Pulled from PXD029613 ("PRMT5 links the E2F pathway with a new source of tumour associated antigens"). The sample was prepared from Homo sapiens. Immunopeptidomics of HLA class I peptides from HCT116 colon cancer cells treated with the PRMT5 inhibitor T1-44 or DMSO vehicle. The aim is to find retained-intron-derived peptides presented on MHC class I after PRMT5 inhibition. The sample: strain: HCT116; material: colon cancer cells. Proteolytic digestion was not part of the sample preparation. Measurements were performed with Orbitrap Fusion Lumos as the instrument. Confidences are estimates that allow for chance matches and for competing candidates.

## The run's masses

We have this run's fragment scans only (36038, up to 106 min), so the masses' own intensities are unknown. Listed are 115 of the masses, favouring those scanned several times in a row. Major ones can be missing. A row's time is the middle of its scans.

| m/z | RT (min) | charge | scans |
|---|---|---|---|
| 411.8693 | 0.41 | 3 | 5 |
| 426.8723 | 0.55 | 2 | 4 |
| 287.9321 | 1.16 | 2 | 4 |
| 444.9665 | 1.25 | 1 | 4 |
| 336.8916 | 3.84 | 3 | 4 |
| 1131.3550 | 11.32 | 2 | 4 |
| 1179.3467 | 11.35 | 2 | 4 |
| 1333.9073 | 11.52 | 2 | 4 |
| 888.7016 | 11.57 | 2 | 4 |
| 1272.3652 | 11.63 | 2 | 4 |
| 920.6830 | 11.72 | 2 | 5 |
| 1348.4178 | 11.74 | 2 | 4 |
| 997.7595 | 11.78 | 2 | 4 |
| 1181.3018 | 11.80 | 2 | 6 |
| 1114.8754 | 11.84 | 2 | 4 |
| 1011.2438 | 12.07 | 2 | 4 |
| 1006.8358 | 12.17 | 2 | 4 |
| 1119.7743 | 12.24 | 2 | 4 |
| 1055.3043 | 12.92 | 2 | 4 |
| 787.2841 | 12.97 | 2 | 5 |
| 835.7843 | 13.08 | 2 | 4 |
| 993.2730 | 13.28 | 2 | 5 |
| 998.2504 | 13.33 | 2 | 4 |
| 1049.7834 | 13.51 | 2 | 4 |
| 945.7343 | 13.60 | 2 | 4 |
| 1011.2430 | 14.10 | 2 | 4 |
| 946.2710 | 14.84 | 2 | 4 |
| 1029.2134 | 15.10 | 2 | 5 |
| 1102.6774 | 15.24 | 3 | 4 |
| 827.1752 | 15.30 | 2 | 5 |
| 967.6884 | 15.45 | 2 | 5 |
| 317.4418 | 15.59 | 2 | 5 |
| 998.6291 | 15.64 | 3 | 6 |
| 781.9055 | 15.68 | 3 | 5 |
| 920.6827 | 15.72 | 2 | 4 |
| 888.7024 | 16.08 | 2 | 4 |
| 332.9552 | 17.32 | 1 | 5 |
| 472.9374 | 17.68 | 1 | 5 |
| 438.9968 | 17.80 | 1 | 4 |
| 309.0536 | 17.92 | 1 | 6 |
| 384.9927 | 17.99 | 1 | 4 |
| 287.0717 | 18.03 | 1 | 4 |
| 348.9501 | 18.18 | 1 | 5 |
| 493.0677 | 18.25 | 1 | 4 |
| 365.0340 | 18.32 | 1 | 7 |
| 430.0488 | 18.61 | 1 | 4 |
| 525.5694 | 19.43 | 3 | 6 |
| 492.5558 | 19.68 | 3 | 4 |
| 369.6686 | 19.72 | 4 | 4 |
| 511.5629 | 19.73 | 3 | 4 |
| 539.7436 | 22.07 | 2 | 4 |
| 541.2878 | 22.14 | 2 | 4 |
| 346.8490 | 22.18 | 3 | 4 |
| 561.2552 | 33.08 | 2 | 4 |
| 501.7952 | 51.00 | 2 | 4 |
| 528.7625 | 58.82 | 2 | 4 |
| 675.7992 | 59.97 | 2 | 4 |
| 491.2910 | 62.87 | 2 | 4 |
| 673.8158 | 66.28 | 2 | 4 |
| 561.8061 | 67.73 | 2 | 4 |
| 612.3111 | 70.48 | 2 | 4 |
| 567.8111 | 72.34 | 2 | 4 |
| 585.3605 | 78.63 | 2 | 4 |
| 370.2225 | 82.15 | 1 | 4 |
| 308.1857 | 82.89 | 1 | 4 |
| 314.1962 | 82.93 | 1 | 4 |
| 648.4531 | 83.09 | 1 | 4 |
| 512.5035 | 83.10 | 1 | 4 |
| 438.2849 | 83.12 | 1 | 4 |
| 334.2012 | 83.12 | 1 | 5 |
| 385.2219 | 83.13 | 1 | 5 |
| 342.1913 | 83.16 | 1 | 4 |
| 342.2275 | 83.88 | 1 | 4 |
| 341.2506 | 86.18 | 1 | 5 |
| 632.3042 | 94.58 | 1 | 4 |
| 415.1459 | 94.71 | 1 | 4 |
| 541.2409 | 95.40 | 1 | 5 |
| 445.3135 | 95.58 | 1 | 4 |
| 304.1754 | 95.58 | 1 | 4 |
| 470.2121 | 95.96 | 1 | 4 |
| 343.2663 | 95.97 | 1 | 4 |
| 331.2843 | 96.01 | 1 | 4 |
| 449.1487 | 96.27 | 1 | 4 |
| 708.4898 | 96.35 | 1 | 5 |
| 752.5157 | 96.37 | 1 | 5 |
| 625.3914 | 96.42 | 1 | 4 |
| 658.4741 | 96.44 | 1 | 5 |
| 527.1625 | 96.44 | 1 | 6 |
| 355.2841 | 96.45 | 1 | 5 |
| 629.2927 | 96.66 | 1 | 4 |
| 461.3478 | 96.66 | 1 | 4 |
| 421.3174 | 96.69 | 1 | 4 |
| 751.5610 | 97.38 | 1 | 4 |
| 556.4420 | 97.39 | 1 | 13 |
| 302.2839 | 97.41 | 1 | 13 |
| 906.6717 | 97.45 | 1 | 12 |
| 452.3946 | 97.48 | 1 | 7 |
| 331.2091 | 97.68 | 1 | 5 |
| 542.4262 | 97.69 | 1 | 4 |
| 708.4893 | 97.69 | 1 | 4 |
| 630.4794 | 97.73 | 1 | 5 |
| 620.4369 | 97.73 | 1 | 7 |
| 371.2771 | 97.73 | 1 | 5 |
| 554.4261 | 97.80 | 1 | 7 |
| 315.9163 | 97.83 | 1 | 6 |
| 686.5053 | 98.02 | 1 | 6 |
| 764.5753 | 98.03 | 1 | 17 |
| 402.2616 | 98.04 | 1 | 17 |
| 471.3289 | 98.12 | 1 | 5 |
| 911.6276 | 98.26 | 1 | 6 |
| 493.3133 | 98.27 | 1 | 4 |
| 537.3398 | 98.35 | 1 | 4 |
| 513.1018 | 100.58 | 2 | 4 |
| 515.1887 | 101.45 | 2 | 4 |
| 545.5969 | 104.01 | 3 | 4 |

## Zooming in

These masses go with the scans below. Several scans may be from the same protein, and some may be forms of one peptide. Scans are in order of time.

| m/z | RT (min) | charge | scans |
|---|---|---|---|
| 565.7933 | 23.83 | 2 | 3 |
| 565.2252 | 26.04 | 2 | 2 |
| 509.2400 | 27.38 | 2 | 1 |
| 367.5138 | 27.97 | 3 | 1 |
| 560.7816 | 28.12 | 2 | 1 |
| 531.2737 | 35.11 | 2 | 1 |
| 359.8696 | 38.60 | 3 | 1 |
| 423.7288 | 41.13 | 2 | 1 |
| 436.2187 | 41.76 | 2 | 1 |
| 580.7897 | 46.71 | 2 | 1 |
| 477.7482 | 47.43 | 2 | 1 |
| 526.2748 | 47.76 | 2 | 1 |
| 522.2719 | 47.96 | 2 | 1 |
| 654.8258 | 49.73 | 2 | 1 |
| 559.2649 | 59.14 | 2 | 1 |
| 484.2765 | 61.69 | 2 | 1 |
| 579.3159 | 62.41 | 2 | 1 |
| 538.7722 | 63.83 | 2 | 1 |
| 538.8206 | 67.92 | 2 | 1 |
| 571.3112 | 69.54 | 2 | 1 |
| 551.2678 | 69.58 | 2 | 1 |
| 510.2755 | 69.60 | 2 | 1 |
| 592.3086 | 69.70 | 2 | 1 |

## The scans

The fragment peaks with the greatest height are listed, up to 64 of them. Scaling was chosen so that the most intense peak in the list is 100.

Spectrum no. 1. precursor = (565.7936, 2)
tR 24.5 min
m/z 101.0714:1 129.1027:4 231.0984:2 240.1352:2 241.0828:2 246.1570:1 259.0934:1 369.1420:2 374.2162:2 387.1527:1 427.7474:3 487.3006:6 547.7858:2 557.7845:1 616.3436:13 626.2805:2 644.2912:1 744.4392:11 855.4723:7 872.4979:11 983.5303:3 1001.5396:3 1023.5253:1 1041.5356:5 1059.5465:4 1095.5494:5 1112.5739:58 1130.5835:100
Match: EEQKELQRA (99%)
Protein: Nitric oxide synthase-interacting protein (NOSIP, Q9Y314)
Peak assignments: {"precursor": 1130.5835, "y5": 616.3436, "y7": 872.4979, "y6": 744.4392, "y7-NH3": 855.4723, "y4": 487.3006, "b8": 1041.5356, "y8": 1001.5396, "y7-H2O++": 427.7474, "y8-H2O": 983.5303, "y3": 374.2162, "b2-H2O": 241.0828, "b5-H2O": 626.2805, "a2": 231.0984, "b3-H2O": 369.1420, "y2": 246.1570, "b8-H2O": 1023.5253, "b2": 259.0934, "b5": 644.2912, "b3": 387.1527, "Q immonium": 101.0714}

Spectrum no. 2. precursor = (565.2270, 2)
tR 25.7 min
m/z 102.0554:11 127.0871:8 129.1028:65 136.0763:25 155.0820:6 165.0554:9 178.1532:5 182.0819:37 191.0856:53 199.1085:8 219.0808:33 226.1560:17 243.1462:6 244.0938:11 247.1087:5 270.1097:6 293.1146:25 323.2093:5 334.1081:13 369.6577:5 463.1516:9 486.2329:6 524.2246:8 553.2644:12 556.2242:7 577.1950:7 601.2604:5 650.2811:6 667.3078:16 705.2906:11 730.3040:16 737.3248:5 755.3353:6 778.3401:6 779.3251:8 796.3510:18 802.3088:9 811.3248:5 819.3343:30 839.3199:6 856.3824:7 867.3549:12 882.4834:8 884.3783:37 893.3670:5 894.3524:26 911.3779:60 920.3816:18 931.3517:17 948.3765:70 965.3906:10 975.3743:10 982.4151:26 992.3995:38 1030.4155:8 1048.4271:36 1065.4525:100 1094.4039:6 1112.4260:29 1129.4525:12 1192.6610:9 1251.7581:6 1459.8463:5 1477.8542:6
Match: M[+15.9949]ADENKNEY (99%)
Protein: Formin-binding protein 1-like (FNBP1L, Q5T0N5)
Peak assignments: {"b8": 948.3765, "y7": 911.3779, "a2": 191.0856, "y1": 182.0819, "b8-CH4SO": 884.3783, "b2": 219.0808, "b7": 819.3343, "y8": 982.4151, "y7-NH3": 894.3524, "Y immonium": 136.0763, "y2-H2O": 293.1146, "y6": 796.3510, "a8": 920.3816, "b8-NH3": 931.3517, "y5": 667.3078, "b3": 334.1081, "precursor": 1129.4525, "y4": 553.2644, "EN internal": 244.0938, "b6": 705.2906, "E immonium": 102.0554, "y8-NH3": 965.3906, "b4": 463.1516, "b7-NH3": 802.3088, "y6-NH3": 779.3251, "b5": 577.1950, "precursor-H2O++": 556.2242, "b7-CH4SO": 755.3353, "ENKN internal": 486.2329, "b3-CH4SO": 270.1097, "NK internal": 243.1462, "b2-CH4SO": 155.0820, "y6-H2O": 778.3401, "y5-NH3": 650.2811, "y7-H2O": 893.3670}

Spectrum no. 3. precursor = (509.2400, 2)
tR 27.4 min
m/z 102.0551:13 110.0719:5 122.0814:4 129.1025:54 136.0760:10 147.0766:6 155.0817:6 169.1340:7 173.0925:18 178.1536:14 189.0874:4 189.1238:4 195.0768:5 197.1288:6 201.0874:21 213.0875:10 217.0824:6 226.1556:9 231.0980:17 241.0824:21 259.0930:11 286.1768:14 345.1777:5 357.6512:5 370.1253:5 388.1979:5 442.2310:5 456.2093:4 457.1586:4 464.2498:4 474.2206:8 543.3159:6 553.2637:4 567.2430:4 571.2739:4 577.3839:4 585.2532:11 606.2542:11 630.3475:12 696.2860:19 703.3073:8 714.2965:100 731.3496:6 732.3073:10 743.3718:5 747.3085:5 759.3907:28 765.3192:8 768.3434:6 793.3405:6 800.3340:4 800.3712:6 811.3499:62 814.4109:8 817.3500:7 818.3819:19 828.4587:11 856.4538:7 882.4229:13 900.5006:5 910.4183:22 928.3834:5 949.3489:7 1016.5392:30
Match: EEESKEPVA (99%)
Protein: Methylosome subunit pICln (CLNS1A, P54105)
Peak assignments: {"b6-H2O": 714.2965, "b7-H2O": 811.3499, "y7": 759.3907, "b8-H2O": 910.4183, "b2-H2O": 241.0824, "a2": 231.0980, "y3": 286.1768, "a1": 102.0551, "y6": 630.3475, "b5-H2O": 585.2532, "b2": 259.0930, "b6": 732.3073, "EESK internal": 474.2206, "PV-CO internal": 169.1340, "ES internal": 217.0824, "y5": 543.3159, "PV internal": 197.1288, "ESK internal": 345.1777, "SKEP internal": 442.2310, "b3-H2O": 370.1253, "b6-H2O++": 357.6512, "y2": 189.1238, "ES-CO internal": 189.0874, "b8-NH3++": 456.2093, "b4-H2O": 457.1586}

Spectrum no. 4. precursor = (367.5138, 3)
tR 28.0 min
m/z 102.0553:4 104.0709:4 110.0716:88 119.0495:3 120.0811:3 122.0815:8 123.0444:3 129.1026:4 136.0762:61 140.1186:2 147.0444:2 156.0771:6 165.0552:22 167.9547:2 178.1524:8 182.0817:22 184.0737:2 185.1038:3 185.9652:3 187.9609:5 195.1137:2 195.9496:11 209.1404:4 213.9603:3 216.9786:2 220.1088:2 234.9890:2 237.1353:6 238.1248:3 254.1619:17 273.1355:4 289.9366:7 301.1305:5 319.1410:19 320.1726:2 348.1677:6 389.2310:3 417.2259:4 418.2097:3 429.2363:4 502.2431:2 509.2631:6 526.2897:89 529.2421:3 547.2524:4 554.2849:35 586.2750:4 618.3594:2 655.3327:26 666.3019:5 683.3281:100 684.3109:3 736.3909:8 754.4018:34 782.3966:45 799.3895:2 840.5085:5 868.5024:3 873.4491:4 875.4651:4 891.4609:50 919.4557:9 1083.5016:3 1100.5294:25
Match: PRYHEVHY (99%)
Protein: 28S rRNA (cytosine-C(5))-methyltransferase (NSUN5, Q96P11)
Peak assignments: {"b5": 683.3281, "a4": 526.2897, "H immonium": 110.0716, "Y immonium": 136.0762, "a7": 891.4609, "b6": 782.3966, "b4": 554.2849, "a6": 754.4018, "a5": 655.3327, "precursor": 1100.5294, "y1": 182.0817, "y2": 319.1410, "b2": 254.1619, "b7": 919.4557, "b2-NH3": 237.1353, "b5-NH3": 666.3019, "y2-H2O": 301.1305, "RYHE internal": 586.2750, "b3": 417.2259, "E immonium": 102.0553, "y4": 547.2524, "y4-H2O": 529.2421, "y3": 418.2097, "a3": 389.2310, "y5": 684.3109, "RY internal": 320.1726, "y7++": 502.2431}

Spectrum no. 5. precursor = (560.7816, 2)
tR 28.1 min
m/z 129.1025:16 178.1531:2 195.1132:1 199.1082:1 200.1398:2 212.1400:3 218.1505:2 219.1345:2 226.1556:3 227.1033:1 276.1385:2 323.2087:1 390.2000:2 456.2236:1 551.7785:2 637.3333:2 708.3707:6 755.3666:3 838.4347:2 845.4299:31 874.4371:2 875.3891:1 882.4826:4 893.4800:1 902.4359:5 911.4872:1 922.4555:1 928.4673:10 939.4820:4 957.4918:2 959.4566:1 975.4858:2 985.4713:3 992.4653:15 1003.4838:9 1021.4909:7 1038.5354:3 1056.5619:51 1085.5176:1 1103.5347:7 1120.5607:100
Match: KM[+15.9949]HARDFTV (99%)
Protein: Eukaryotic initiation factor 4A-I (EIF4A1, P60842) (or a close relative)
Peak assignments: {"precursor": 1120.5607, "y7": 845.4299, "y8": 992.4653, "y8-CH4SO": 928.4673, "b8": 1003.4838, "y6": 708.3707, "b7": 902.4359, "b8-CH4SO": 939.4820, "b8-H2O": 985.4713, "b6": 755.3666, "b2-CH4SO": 212.1400, "precursor-H2O++": 551.7785, "b2": 276.1385, "a7": 874.4371, "a8": 975.4858, "b7-CH4SO": 838.4347, "y2": 219.1345, "y5": 637.3333}

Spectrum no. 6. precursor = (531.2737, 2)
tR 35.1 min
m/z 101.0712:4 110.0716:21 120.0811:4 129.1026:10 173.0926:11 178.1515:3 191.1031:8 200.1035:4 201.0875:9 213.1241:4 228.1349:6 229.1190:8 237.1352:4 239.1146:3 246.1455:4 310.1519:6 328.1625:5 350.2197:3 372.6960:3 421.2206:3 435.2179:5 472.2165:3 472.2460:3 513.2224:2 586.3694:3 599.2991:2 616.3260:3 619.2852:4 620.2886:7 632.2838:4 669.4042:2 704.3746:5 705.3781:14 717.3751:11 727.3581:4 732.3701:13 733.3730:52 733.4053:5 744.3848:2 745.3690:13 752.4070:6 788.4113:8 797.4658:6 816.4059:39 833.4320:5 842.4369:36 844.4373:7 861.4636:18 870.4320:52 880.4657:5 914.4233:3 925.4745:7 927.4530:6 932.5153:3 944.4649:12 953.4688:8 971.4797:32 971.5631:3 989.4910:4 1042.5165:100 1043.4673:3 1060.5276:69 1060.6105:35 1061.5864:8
Match: AEQM[+15.9949]RLAQV (99%)
Protein: Ubiquitin-associated protein 2 (UBAP2, Q5T6F2)
Peak assignments: {"b7": 816.4059, "y7": 861.4636, "b6": 745.3690, "b8": 944.4649, "a6": 717.3751, "a2": 173.0926, "b2": 201.0875, "y2-NH3": 229.1190, "a7": 788.4113, "y7-NH3": 844.4373, "y2-H2O": 228.1349, "y7-CH4SO": 797.4658, "b7-CH4SO": 752.4070, "y6": 733.4053, "b8-CH4SO": 880.4657, "b6-H2O": 727.3581, "y2": 246.1455, "Q immonium": 101.0712, "b5": 632.2838, "y5": 586.3694, "y6-CH4SO": 669.4042}
Probably co-isolated: AERDFIHTA [z=2] - y2 191.1031, y3 328.1625, b4 472.2165, b5 619.2852, b6 732.3701

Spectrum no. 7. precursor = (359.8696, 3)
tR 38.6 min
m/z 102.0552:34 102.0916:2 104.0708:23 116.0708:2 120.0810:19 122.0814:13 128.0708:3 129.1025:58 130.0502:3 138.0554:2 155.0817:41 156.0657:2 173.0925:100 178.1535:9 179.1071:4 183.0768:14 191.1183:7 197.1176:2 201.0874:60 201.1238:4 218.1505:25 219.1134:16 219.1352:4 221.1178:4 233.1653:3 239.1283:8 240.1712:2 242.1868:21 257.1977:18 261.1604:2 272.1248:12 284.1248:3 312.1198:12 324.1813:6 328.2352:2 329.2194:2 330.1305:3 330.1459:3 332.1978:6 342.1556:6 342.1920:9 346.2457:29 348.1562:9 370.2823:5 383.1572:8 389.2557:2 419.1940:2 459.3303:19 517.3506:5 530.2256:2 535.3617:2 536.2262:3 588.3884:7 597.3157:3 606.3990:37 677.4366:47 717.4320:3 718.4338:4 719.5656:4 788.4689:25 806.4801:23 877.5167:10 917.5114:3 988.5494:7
Match: AEAEAFLKKA (99%)
Protein: MAP7 domain-containing protein 1 (MAP7D1, Q3KQU3)
Peak assignments: {"a2": 173.0925, "b2": 201.0874, "y6": 677.4366, "y5": 606.3990, "E immonium": 102.0552, "y3": 346.2457, "y2": 218.1505, "y7-H2O": 788.4689, "y7": 806.4801, "LK internal": 242.1868, "F immonium": 120.0810, "y4": 459.3303, "KK internal": 257.1977, "AF internal": 219.1134, "b2-H2O": 183.0768, "EAE-H2O internal": 312.1198, "b3": 272.1248, "y8": 877.5167, "EAF internal": 348.1562, "b4-H2O": 383.1572, "AF-CO internal": 191.1183, "b9": 988.5494, "AFL internal": 332.1978, "LKK internal": 370.2823, "FLKK internal": 517.3506, "y2-NH3": 201.1238, "FL-CO internal": 233.1653, "EAE internal": 330.1305, "EAF-H2O internal": 330.1459, "AEAF internal": 419.1940, "FL internal": 261.1604, "FLK internal": 389.2557, "y3-NH3": 329.2194, "y3-H2O": 328.2352}

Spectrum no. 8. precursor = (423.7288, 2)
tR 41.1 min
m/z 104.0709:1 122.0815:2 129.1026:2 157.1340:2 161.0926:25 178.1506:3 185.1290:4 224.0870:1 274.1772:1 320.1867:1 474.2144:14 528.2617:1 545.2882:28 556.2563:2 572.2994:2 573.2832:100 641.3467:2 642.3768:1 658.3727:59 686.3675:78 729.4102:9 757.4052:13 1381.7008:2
Match: REMGVIAA (99%)
Protein: Cold shock domain-containing protein E1 (CSDE1, O75534)
Peak assignments: {"b5": 573.2832, "b6": 686.3675, "a6": 658.3727, "a5": 545.2882, "y2": 161.0926, "b4": 474.2144, "b7": 757.4052, "a7": 729.4102, "IA internal": 185.1290, "b5-NH3": 556.2563, "IA-CO internal": 157.1340, "y3": 274.1772}

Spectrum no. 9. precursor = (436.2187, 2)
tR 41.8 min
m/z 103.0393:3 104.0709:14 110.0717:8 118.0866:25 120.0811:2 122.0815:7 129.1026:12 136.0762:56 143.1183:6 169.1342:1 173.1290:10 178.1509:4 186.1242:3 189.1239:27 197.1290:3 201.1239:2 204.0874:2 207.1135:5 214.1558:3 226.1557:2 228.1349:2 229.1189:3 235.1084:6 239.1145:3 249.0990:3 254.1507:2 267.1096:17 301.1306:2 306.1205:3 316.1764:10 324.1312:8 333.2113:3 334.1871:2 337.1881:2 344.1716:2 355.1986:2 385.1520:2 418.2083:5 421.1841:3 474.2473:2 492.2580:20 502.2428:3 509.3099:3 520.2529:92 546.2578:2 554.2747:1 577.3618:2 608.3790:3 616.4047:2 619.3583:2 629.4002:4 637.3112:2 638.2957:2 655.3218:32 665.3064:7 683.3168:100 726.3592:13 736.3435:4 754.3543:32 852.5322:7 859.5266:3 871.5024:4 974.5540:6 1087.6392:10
Match: HEGPVYAV (99%)
Protein: Elongator complex protein 2 (ELP2, Q6IA86)
Peak assignments: {"b6": 683.3168, "b5": 520.2529, "Y immonium": 136.0762, "a6": 655.3218, "b7": 754.3543, "y2": 189.1239, "y1": 118.0866, "a5": 492.2580, "b2": 267.1096, "a7": 726.3592, "b3": 324.1312, "H immonium": 110.0717, "b6-H2O": 665.3064, "YA internal": 235.1084, "YA-CO internal": 207.1135, "b7-H2O": 736.3435, "PV internal": 197.1290, "b4": 421.1841, "b5-H2O": 502.2428, "a2": 239.1145, "b3-H2O": 306.1205, "b2-H2O": 249.0990, "GPV internal": 254.1507, "PV-CO internal": 169.1342}

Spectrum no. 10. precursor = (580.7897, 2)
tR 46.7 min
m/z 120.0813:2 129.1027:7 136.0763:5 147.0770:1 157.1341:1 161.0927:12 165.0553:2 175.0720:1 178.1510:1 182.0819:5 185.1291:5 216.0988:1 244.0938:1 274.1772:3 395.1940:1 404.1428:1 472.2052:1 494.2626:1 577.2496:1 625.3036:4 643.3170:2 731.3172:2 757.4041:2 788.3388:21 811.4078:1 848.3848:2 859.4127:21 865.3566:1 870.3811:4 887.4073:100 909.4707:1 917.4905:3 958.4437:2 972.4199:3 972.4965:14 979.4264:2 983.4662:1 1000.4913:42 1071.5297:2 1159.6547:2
Against scan 8, the neutral mass is about 314.12 Da heavier. Shared peaks include that scan's y2 and y3. Moved by the same mass: that scan's b4 to 788.3388 (b7 here), b5 to 887.4073 (b8 here), b6 to 1000.4913 (b9 here), b7 to 1071.5297 (b10 here).
Match: NEAREMGVIAA (99%)
Protein: Cold shock domain-containing protein E1 (CSDE1, O75534)
Peak assignments: {"b8": 887.4073, "b9": 1000.4913, "a8": 859.4127, "b7": 788.3388, "a9": 972.4965, "y2": 161.0927, "IA internal": 185.1291, "b8-NH3": 870.3811, "y9": 917.4905, "y3": 274.1772, "b6": 731.3172, "b10": 1071.5297, "IA-CO internal": 157.1341, "b2": 244.0938, "a2": 216.0988, "b9-NH3": 983.4662}

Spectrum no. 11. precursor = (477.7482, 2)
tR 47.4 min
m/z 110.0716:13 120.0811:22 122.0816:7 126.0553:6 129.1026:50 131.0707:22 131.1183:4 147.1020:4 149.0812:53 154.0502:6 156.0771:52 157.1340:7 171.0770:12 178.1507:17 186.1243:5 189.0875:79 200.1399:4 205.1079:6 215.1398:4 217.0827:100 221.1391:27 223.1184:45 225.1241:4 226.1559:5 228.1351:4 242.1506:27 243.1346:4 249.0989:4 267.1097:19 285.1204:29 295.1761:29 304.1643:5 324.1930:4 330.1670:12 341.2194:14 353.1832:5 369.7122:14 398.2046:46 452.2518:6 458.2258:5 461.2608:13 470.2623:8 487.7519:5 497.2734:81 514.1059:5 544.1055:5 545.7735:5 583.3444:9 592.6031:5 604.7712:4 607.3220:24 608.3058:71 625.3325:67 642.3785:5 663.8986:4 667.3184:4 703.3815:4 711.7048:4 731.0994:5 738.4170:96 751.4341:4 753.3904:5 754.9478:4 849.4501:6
Match: SEIQVLEH (99%)
Protein: Dual specificity protein kinase CLK1 (CLK1, P49759) (or a close relative)
Peak assignments: {"b2": 217.0827, "y6": 738.4170, "y4": 497.2734, "a2": 189.0875, "y5-NH3": 608.3058, "y5": 625.3325, "y1": 156.0771, "y3": 398.2046, "y2": 285.1204, "IQ internal": 242.1506, "y5-H2O": 607.3220, "y2-H2O": 267.1097, "y6++": 369.7122, "IQV internal": 341.2194, "H immonium": 110.0716, "b3": 330.1670, "EIQV internal": 470.2623, "y7-H2O": 849.4501, "b4": 458.2258, "y5-H2O++": 304.1643, "EI internal": 243.1346, "QV internal": 228.1351, "EI-H2O internal": 225.1241, "QV-CO internal": 200.1399, "EI-CO internal": 215.1398}

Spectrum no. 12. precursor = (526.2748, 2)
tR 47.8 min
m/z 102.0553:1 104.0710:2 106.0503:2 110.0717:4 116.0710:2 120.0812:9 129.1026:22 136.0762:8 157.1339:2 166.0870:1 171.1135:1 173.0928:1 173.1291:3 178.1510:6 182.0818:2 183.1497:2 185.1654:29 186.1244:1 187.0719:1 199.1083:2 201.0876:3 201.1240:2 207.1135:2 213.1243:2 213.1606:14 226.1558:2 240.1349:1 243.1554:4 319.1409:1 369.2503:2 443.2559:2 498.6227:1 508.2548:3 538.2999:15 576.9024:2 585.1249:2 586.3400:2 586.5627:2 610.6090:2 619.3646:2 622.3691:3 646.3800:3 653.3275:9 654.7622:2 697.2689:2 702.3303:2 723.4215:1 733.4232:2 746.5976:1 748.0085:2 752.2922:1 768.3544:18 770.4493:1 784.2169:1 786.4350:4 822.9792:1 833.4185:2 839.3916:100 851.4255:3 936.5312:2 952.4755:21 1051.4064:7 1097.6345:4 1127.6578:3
Match: VLADDYRTV (99%)
Protein: Mitochondrial disaggregase (CLPB, Q9H078)
Peak assignments: {"y7": 839.3916, "a2": 185.1654, "y8": 952.4755, "y6": 768.3544, "y4": 538.2999, "b2": 213.1606, "y5": 653.3275, "Y immonium": 136.0762, "b7": 833.4185, "y2-H2O": 201.1240, "AD internal": 187.0719}

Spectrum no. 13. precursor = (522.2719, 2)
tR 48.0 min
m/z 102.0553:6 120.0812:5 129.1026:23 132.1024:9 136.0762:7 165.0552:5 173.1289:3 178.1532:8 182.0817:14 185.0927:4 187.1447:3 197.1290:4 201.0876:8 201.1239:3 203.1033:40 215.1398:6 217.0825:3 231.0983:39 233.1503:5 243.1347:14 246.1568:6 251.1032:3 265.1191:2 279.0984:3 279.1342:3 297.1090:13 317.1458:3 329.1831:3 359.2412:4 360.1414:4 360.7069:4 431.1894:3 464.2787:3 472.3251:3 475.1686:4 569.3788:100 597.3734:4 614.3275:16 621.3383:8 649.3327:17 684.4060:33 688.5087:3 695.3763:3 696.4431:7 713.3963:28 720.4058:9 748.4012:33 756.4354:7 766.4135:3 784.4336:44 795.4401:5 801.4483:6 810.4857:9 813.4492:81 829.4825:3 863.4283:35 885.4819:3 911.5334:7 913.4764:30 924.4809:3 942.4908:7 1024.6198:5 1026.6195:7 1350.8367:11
Match: TEEDPILRA (99%)
Protein: Short transient receptor potential channel 1 (TRPC1, P48995)
Peak assignments: {"y5": 569.3788, "y7": 813.4492, "a2": 203.1033, "b2": 231.0983, "y6": 684.4060, "y8": 942.4908, "E immonium": 102.0553, "y2": 246.1568, "y7-H2O": 795.4401, "y3": 359.2412, "b3": 360.1414, "b4": 475.1686, "y4": 472.3251, "y8-H2O": 924.4809}
Probably co-isolated: KLINQVNTI [z=2] - y1 132.1024, y2 233.1503, b5 597.3734, b6 696.4431, y7 801.4483, b7 810.4857, b8 911.5334

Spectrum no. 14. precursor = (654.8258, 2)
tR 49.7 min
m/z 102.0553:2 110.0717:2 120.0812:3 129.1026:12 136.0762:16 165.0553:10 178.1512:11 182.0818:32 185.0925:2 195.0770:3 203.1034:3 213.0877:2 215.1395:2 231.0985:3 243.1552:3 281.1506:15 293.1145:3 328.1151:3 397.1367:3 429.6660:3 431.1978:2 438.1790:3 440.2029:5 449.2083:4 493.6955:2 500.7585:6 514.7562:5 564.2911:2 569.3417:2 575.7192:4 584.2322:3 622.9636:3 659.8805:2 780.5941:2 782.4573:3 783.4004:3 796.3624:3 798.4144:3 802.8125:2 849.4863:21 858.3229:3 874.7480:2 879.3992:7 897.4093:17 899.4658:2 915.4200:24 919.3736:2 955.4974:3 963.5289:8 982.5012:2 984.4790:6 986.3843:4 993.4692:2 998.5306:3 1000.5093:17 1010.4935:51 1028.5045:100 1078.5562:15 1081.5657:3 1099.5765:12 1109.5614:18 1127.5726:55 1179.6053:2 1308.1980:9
Match: ETDNPRTTLVY (99%)
Protein: Semaphorin-3C (SEMA3C, Q99985)
Peak assignments: {"b9": 1028.5045, "b10": 1127.5726, "b9-H2O": 1010.4935, "y1": 182.0818, "b8": 915.4200, "y7": 849.4863, "b10-H2O": 1109.5614, "b8-H2O": 897.4093, "a9": 1000.5093, "Y immonium": 136.0762, "y9": 1078.5562, "y2": 281.1506, "a10": 1099.5765, "y8": 963.5289, "b9++": 514.7562, "b8-H2O++": 449.2083, "a2": 203.1034, "b2": 231.0985, "b3-H2O": 328.1151, "b7-H2O": 796.3624, "TL internal": 215.1395, "PRTTL internal": 569.3417, "b10++": 564.2911, "b2-H2O": 213.0877, "y10": 1179.6053, "a1": 102.0553}

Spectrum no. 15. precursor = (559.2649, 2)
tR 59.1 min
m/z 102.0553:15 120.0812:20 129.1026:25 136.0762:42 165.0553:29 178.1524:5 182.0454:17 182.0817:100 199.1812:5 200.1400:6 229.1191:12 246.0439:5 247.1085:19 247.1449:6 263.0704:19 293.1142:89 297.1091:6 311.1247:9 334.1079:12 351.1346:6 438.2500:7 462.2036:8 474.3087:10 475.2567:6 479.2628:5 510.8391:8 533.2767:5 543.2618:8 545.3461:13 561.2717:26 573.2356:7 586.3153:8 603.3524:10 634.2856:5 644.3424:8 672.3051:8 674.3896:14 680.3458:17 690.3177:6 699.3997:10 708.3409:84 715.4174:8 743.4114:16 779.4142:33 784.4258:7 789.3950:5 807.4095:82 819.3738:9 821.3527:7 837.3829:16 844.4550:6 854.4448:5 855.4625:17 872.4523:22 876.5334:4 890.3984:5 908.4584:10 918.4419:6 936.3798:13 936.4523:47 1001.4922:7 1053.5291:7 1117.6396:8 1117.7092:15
Match: DM[+15.9949]AKVFVEY (99%)
Protein: Ubiquitin conjugation factor E4 A (UBE4A, Q14139)
Peak assignments: {"y1": 182.0817, "y2-H2O": 293.1142, "b6": 708.3409, "b7": 807.4095, "b8": 936.4523, "Y immonium": 136.0762, "a7": 779.4142, "b5": 561.2717, "b8-CH4SO": 872.4523, "F immonium": 120.0812, "b2": 263.0704, "a6": 680.3458, "y7": 855.4625, "b7-CH4SO": 743.4114, "E immonium": 102.0553, "VE internal": 229.1191, "b3": 334.1079, "KVFV internal": 474.3087, "a8": 908.4584, "y2": 311.1247, "b4": 462.2036, "b5-H2O": 543.2618, "b6-CH4SO": 644.3424, "y6": 784.4258, "VF internal": 247.1449, "b8-H2O": 918.4419, "AK internal": 200.1400, "VFVE internal": 475.2567, "a5": 533.2767, "b7-H2O": 789.3950}

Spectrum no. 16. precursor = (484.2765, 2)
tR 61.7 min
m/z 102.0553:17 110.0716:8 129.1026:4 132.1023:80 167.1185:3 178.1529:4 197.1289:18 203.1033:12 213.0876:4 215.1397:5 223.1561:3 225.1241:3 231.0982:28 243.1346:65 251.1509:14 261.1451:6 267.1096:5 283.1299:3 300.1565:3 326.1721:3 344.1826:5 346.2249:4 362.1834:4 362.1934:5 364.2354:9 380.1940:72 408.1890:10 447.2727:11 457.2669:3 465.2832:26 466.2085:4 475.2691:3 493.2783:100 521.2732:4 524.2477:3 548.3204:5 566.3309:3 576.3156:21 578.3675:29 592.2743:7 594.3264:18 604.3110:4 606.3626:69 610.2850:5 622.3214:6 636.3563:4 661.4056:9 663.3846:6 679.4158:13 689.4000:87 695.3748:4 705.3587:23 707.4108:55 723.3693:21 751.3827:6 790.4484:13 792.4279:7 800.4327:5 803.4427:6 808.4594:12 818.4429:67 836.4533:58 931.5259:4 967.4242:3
Match: HELLLTEL (80%) / LEHLITEL (5%)
The fragments do not clearly separate these candidates.
Peak assignments under the best match: {"b4": 493.2783, "b6-H2O": 689.4000, "y1": 132.1023, "b3": 380.1940, "b5": 606.3626, "b7-H2O": 818.4429, "y2-H2O": 243.1346, "b7": 836.4533, "b6": 707.4108, "a5": 578.3675, "TE internal": 231.0982, "a4": 465.2832, "LT-H2O internal": 197.1289, "E immonium": 102.0553, "a6": 679.4158, "a7": 808.4594, "TE-CO internal": 203.1033, "H immonium": 110.0716, "y2": 261.1451, "y3-H2O": 344.1826, "LT internal": 215.1397, "y3": 362.1934, "b2": 267.1096, "TE-H2O internal": 213.0876, "b3-H2O": 362.1834, "y4-H2O": 457.2669}

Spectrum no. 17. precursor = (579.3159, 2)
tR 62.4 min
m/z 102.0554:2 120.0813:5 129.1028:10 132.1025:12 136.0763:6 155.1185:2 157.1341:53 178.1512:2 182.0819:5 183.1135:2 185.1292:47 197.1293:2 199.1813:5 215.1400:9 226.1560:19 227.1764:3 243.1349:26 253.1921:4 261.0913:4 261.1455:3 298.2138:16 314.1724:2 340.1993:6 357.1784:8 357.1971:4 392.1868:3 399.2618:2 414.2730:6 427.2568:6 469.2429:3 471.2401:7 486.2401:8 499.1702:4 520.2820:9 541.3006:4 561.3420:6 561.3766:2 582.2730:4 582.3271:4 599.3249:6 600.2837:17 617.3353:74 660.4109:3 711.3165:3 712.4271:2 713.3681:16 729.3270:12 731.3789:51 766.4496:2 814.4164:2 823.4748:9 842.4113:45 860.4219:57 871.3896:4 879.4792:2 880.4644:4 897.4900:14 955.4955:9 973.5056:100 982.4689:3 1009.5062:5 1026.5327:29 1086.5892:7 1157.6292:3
Match: ALLENPKMEL (99%)
Protein: Serine/threonine-protein kinase PDIK1L (PDIK1L, Q8N165) (or a close relative)
Peak assignments: {"y8": 973.5056, "y5": 617.3353, "y7": 860.4219, "a2": 157.1341, "y6": 731.3789, "b2": 185.1292, "y7-H2O": 842.4113, "b9": 1026.5327, "y2-H2O": 243.1349, "PK internal": 226.1560, "y6-H2O": 713.3681, "b3": 298.2138, "b8": 897.4900, "y1": 132.1025, "y8-H2O": 955.4955, "y4": 520.2820, "LEN internal": 357.1784, "PKME internal": 486.2401, "y9": 1086.5892, "NPKM internal": 471.2401, "NPK internal": 340.1993, "b4": 427.2568, "y5-H2O": 599.3249, "LL-CO internal": 199.1813, "b9-NH3": 1009.5062, "PKM internal": 357.1971, "ME internal": 261.0913, "b8-NH3": 880.4644, "b5": 541.3006, "y3": 392.1868, "precursor": 1157.6292, "LL internal": 227.1764, "ENPK internal": 469.2429, "y2": 261.1455, "b7": 766.4496, "E immonium": 102.0554, "b8-H2O": 879.4792, "a4": 399.2618}

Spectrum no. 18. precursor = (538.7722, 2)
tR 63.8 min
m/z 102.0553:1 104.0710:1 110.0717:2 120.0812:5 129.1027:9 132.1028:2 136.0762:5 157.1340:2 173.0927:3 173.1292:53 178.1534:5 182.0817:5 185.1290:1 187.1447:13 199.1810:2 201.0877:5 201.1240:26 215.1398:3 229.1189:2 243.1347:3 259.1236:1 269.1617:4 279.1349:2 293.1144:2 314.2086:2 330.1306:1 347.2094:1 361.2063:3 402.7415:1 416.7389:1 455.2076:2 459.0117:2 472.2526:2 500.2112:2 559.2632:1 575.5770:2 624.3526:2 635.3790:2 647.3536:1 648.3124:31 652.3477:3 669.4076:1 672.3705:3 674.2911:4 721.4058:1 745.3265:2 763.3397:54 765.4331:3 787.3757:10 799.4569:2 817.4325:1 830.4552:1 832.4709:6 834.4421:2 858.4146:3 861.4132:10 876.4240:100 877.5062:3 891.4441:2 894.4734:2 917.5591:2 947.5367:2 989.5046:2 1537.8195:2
Match: SLLDSRWEA (99%)
Protein: Dystonin (DST, Q03001)
Peak assignments: {"y7": 876.4240, "y6": 763.3397, "a2": 173.1292, "y5": 648.3124, "b2": 201.1240, "y2-H2O": 201.0877, "b6": 672.3705, "y7-H2O": 858.4146, "y6-H2O": 745.3265, "LD internal": 229.1189, "b3": 314.2086, "y8": 989.5046, "LDSR internal": 472.2526, "E immonium": 102.0553, "SRWE internal": 559.2632}

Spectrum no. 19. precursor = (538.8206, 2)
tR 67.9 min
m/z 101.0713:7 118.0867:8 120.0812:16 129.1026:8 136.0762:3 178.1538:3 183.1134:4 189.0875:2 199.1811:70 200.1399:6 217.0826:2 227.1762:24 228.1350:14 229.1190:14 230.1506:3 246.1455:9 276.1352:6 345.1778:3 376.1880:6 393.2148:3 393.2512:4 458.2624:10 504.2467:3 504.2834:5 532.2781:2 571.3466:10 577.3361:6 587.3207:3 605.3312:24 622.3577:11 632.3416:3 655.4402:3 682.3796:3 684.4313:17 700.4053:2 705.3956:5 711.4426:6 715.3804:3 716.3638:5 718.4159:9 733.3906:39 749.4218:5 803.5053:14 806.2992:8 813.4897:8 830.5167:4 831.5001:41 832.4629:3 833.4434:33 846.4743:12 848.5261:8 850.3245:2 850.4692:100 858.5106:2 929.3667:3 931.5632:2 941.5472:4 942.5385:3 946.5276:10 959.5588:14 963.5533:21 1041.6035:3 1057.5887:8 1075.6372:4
Match: IITKDLFQV (99%)
Protein: Cytoplasmic dynein 1 heavy chain 1 (DYNC1H1, Q14204)
Peak assignments: {"y7": 850.4692, "a2": 199.1811, "b7": 831.5001, "y7-NH3": 833.4434, "b2": 227.1762, "y8": 963.5533, "b6": 684.4313, "F immonium": 120.0812, "b8": 959.5588, "y2-H2O": 228.1350, "y2-NH3": 229.1190, "a7": 803.5053, "b5": 571.3466, "ITKD internal": 458.2624, "y8-NH3": 946.5276, "y2": 246.1455, "b7-H2O": 813.4897, "y1": 118.0867, "Q immonium": 101.0713, "y3-NH3": 376.1880, "FQ internal": 276.1352, "y6": 749.4218, "KDLF internal": 504.2834, "b8-H2O": 941.5472, "TKD internal": 345.1778, "TK internal": 230.1506, "y7-H2O": 832.4629, "DLFQ internal": 504.2467, "b8-NH3": 942.5385, "y3": 393.2148, "a8": 931.5632}

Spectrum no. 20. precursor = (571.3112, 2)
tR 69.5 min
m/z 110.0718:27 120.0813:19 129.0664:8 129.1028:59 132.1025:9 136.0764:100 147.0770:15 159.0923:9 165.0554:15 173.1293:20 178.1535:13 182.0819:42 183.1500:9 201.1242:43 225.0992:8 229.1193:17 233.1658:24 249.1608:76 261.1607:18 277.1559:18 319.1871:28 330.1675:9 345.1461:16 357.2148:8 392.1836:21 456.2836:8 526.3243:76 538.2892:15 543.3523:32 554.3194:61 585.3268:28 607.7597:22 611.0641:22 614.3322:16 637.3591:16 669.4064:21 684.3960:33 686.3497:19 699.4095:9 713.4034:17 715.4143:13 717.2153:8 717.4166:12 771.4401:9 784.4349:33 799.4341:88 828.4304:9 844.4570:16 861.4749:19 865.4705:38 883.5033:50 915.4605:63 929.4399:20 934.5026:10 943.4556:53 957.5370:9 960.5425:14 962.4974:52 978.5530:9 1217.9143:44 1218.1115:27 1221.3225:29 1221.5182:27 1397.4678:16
Match: VEKLDVYIY (85%)
Protein: RAD50-interacting protein 1 (RINT1, Q6NUQ1)
Peak assignments: {"Y immonium": 136.0764, "a2": 201.1242, "y1": 182.0819, "b6": 684.3960, "b5": 585.3268, "y2-H2O": 277.1559, "b2": 229.1193, "b8": 960.5425, "b3": 357.2148}
Probably co-isolated: DLDSRVLYY [z=2] - y2 345.1461, b6 686.3497, y5 713.4034, b7 799.4341, y7 915.4605, b8 962.4974

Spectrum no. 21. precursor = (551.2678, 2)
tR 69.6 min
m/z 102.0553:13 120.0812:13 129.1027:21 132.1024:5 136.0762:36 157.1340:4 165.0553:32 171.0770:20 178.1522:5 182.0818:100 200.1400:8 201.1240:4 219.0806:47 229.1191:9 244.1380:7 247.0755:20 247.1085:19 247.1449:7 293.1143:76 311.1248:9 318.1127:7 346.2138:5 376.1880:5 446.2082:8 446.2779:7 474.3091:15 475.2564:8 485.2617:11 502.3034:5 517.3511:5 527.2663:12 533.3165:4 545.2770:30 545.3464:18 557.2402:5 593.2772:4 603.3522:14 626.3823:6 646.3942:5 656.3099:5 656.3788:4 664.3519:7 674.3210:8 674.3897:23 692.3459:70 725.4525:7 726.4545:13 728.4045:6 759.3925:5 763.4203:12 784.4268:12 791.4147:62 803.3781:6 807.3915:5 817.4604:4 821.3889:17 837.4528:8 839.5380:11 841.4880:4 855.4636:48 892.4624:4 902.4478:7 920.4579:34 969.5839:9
Compared with scan 15, this peptide measures about 15.99 Da lighter. Recurring here: scan 15's y1, y2, y6 and y7. Shifted by that mass: scan 15's b2 to 247.0755, b3 to 318.1127, b4 to 446.2082, b5 to 545.2770, b6 to 692.3459.
Match: DMAKVFVEY (99%)
Protein: Ubiquitin conjugation factor E4 A (UBE4A, Q14139)
Peak assignments: {"y1": 182.0818, "y2-H2O": 293.1143, "b6": 692.3459, "b7": 791.4147, "y7": 855.4636, "a2": 219.0806, "Y immonium": 136.0762, "b8": 920.4579, "b5": 545.2770, "b2": 247.0755, "KVFV internal": 474.3091, "F immonium": 120.0812, "E immonium": 102.0553, "b5-H2O": 527.2663, "y6": 784.4268, "a7": 763.4203, "VE internal": 229.1191, "y2": 311.1248, "VFVE internal": 475.2564, "AK internal": 200.1400, "b4": 446.2082, "y7-H2O": 837.4528, "AKVF internal": 446.2779, "b3": 318.1127, "VF internal": 247.1449, "b8-H2O": 902.4478, "a6": 664.3519, "VFV internal": 346.2138, "FVE internal": 376.1880, "VE-CO internal": 201.1240, "a8": 892.4624}

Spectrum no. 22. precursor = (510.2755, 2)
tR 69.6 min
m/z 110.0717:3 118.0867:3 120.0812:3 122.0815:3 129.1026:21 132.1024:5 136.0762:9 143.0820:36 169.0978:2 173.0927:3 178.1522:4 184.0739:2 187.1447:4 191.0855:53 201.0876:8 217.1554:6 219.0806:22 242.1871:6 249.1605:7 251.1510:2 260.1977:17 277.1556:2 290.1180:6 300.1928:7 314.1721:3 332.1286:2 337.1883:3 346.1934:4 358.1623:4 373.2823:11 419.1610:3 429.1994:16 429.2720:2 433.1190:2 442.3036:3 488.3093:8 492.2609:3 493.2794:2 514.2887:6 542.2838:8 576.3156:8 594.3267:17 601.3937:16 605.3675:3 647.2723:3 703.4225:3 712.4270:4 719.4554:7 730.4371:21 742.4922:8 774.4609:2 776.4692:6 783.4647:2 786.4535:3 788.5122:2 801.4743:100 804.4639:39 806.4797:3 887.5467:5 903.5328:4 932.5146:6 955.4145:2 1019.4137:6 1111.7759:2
Match: SMAELDIKL (99%)
Protein: RAD50-interacting protein 1 (RINT1, Q6NUQ1)
Peak assignments: {"y7": 801.4743, "a2": 191.0855, "b2": 219.0806, "y6": 730.4371, "y2": 260.1977, "y5": 601.3937, "AELD internal": 429.1994, "y3": 373.2823, "y4": 488.3093, "AE internal": 201.0876, "y8": 932.5146, "y2-H2O": 242.1871, "b3": 290.1180, "y1": 132.1024, "y6-H2O": 712.4270, "ELD internal": 358.1623, "b6": 647.2723, "b4": 419.1610, "AE-CO internal": 173.0927, "AEL internal": 314.1721, "y7-H2O": 783.4647, "MAE internal": 332.1286}

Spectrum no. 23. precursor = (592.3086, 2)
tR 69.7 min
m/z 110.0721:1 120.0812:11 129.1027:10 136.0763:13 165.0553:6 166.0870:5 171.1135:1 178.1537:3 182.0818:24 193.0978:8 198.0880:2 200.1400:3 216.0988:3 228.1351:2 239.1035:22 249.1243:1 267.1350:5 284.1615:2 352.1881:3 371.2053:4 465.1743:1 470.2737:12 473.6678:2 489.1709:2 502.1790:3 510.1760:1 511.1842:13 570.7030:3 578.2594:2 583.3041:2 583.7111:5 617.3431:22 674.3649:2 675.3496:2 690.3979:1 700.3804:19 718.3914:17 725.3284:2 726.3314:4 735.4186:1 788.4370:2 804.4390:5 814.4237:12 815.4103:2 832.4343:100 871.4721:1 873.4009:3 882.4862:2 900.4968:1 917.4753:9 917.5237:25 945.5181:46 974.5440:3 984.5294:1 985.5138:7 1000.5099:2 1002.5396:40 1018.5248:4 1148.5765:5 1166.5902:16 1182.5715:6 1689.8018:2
Match: RVDVFTNLGY (99%)
Protein: THO complex subunit 6 (THOC6, Q86W42)
Peak assignments: {"b7": 832.4343, "b8": 945.5181, "b9": 1002.5396, "a8": 917.5237, "y1": 182.0818, "y2": 239.1035, "b5": 617.3431, "b6-H2O": 700.3804, "b6": 718.3914, "Y immonium": 136.0763, "b7-H2O": 814.4237, "b4": 470.2737, "F immonium": 120.0812, "b9-NH3": 985.5138, "a7": 804.4390, "b3": 371.2053, "TN internal": 216.0988, "a9": 974.5440, "y3": 352.1881, "NL-CO internal": 200.1400, "NL internal": 228.1351, "precursor-H2O++": 583.3041, "b7-NH3": 815.4103, "TN-H2O internal": 198.0880, "a6": 690.3979, "b9-H2O": 984.5294, "LG internal": 171.1135, "FT internal": 249.1243}

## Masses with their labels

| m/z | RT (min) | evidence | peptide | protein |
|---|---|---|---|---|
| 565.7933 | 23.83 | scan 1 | EEQKELQRA | NOSIP |
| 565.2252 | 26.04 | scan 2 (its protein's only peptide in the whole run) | M[+15.9949]ADENKNEY | FNBP1L (rests on one peptide) |
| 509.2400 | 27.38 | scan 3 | EEESKEPVA | CLNS1A |
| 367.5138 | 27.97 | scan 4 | PRYHEVHY | NSUN5 |
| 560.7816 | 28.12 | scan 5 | KM[+15.9949]HARDFTV | EIF4A1 (or a close relative) |
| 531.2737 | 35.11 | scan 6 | AEQM[+15.9949]RLAQV | UBAP2 |
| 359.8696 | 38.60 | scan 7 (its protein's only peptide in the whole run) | AEAEAFLKKA | MAP7D1 (rests on one peptide) |
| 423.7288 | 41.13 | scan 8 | REMGVIAA | CSDE1 |
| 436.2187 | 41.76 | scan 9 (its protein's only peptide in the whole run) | HEGPVYAV | ELP2 (rests on one peptide) |
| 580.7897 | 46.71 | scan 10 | NEAREMGVIAA | CSDE1 |
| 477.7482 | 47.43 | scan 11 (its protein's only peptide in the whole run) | SEIQVLEH | CLK1 (or a close relative) (rests on one peptide) |
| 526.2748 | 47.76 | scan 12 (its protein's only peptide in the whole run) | VLADDYRTV | CLPB (rests on one peptide) |
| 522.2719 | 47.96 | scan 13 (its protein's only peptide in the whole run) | TEEDPILRA | TRPC1 (rests on one peptide) |
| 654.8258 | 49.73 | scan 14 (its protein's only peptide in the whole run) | ETDNPRTTLVY | SEMA3C (rests on one peptide) |
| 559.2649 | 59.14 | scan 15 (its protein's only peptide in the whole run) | DM[+15.9949]AKVFVEY | UBE4A (rests on one peptide) |
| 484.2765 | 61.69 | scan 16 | HELLLTEL (uncertain) | - |
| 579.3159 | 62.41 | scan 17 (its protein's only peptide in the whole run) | ALLENPKMEL | PDIK1L (or a close relative) (rests on one peptide) |
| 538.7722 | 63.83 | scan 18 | SLLDSRWEA | DST |
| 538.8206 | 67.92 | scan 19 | IITKDLFQV | DYNC1H1 |
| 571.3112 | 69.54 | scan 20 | VEKLDVYIY | RINT1 |
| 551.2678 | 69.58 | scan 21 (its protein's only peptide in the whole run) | DMAKVFVEY | UBE4A (rests on one peptide) |
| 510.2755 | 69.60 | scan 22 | SMAELDIKL | RINT1 |
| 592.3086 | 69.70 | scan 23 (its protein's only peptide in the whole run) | RVDVFTNLGY | THOC6 (rests on one peptide) |

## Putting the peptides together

- Scans 8 and 10: 2 peptides of Cold shock domain-containing protein E1 (CSDE1, O75534). These scans cover residues 345-355 of its 798 residues.
- Scans 20 and 22: 2 peptides of RAD50-interacting protein 1 (RINT1, Q6NUQ1). These scans cover residues 193-201 and 679-687 of its 792 residues.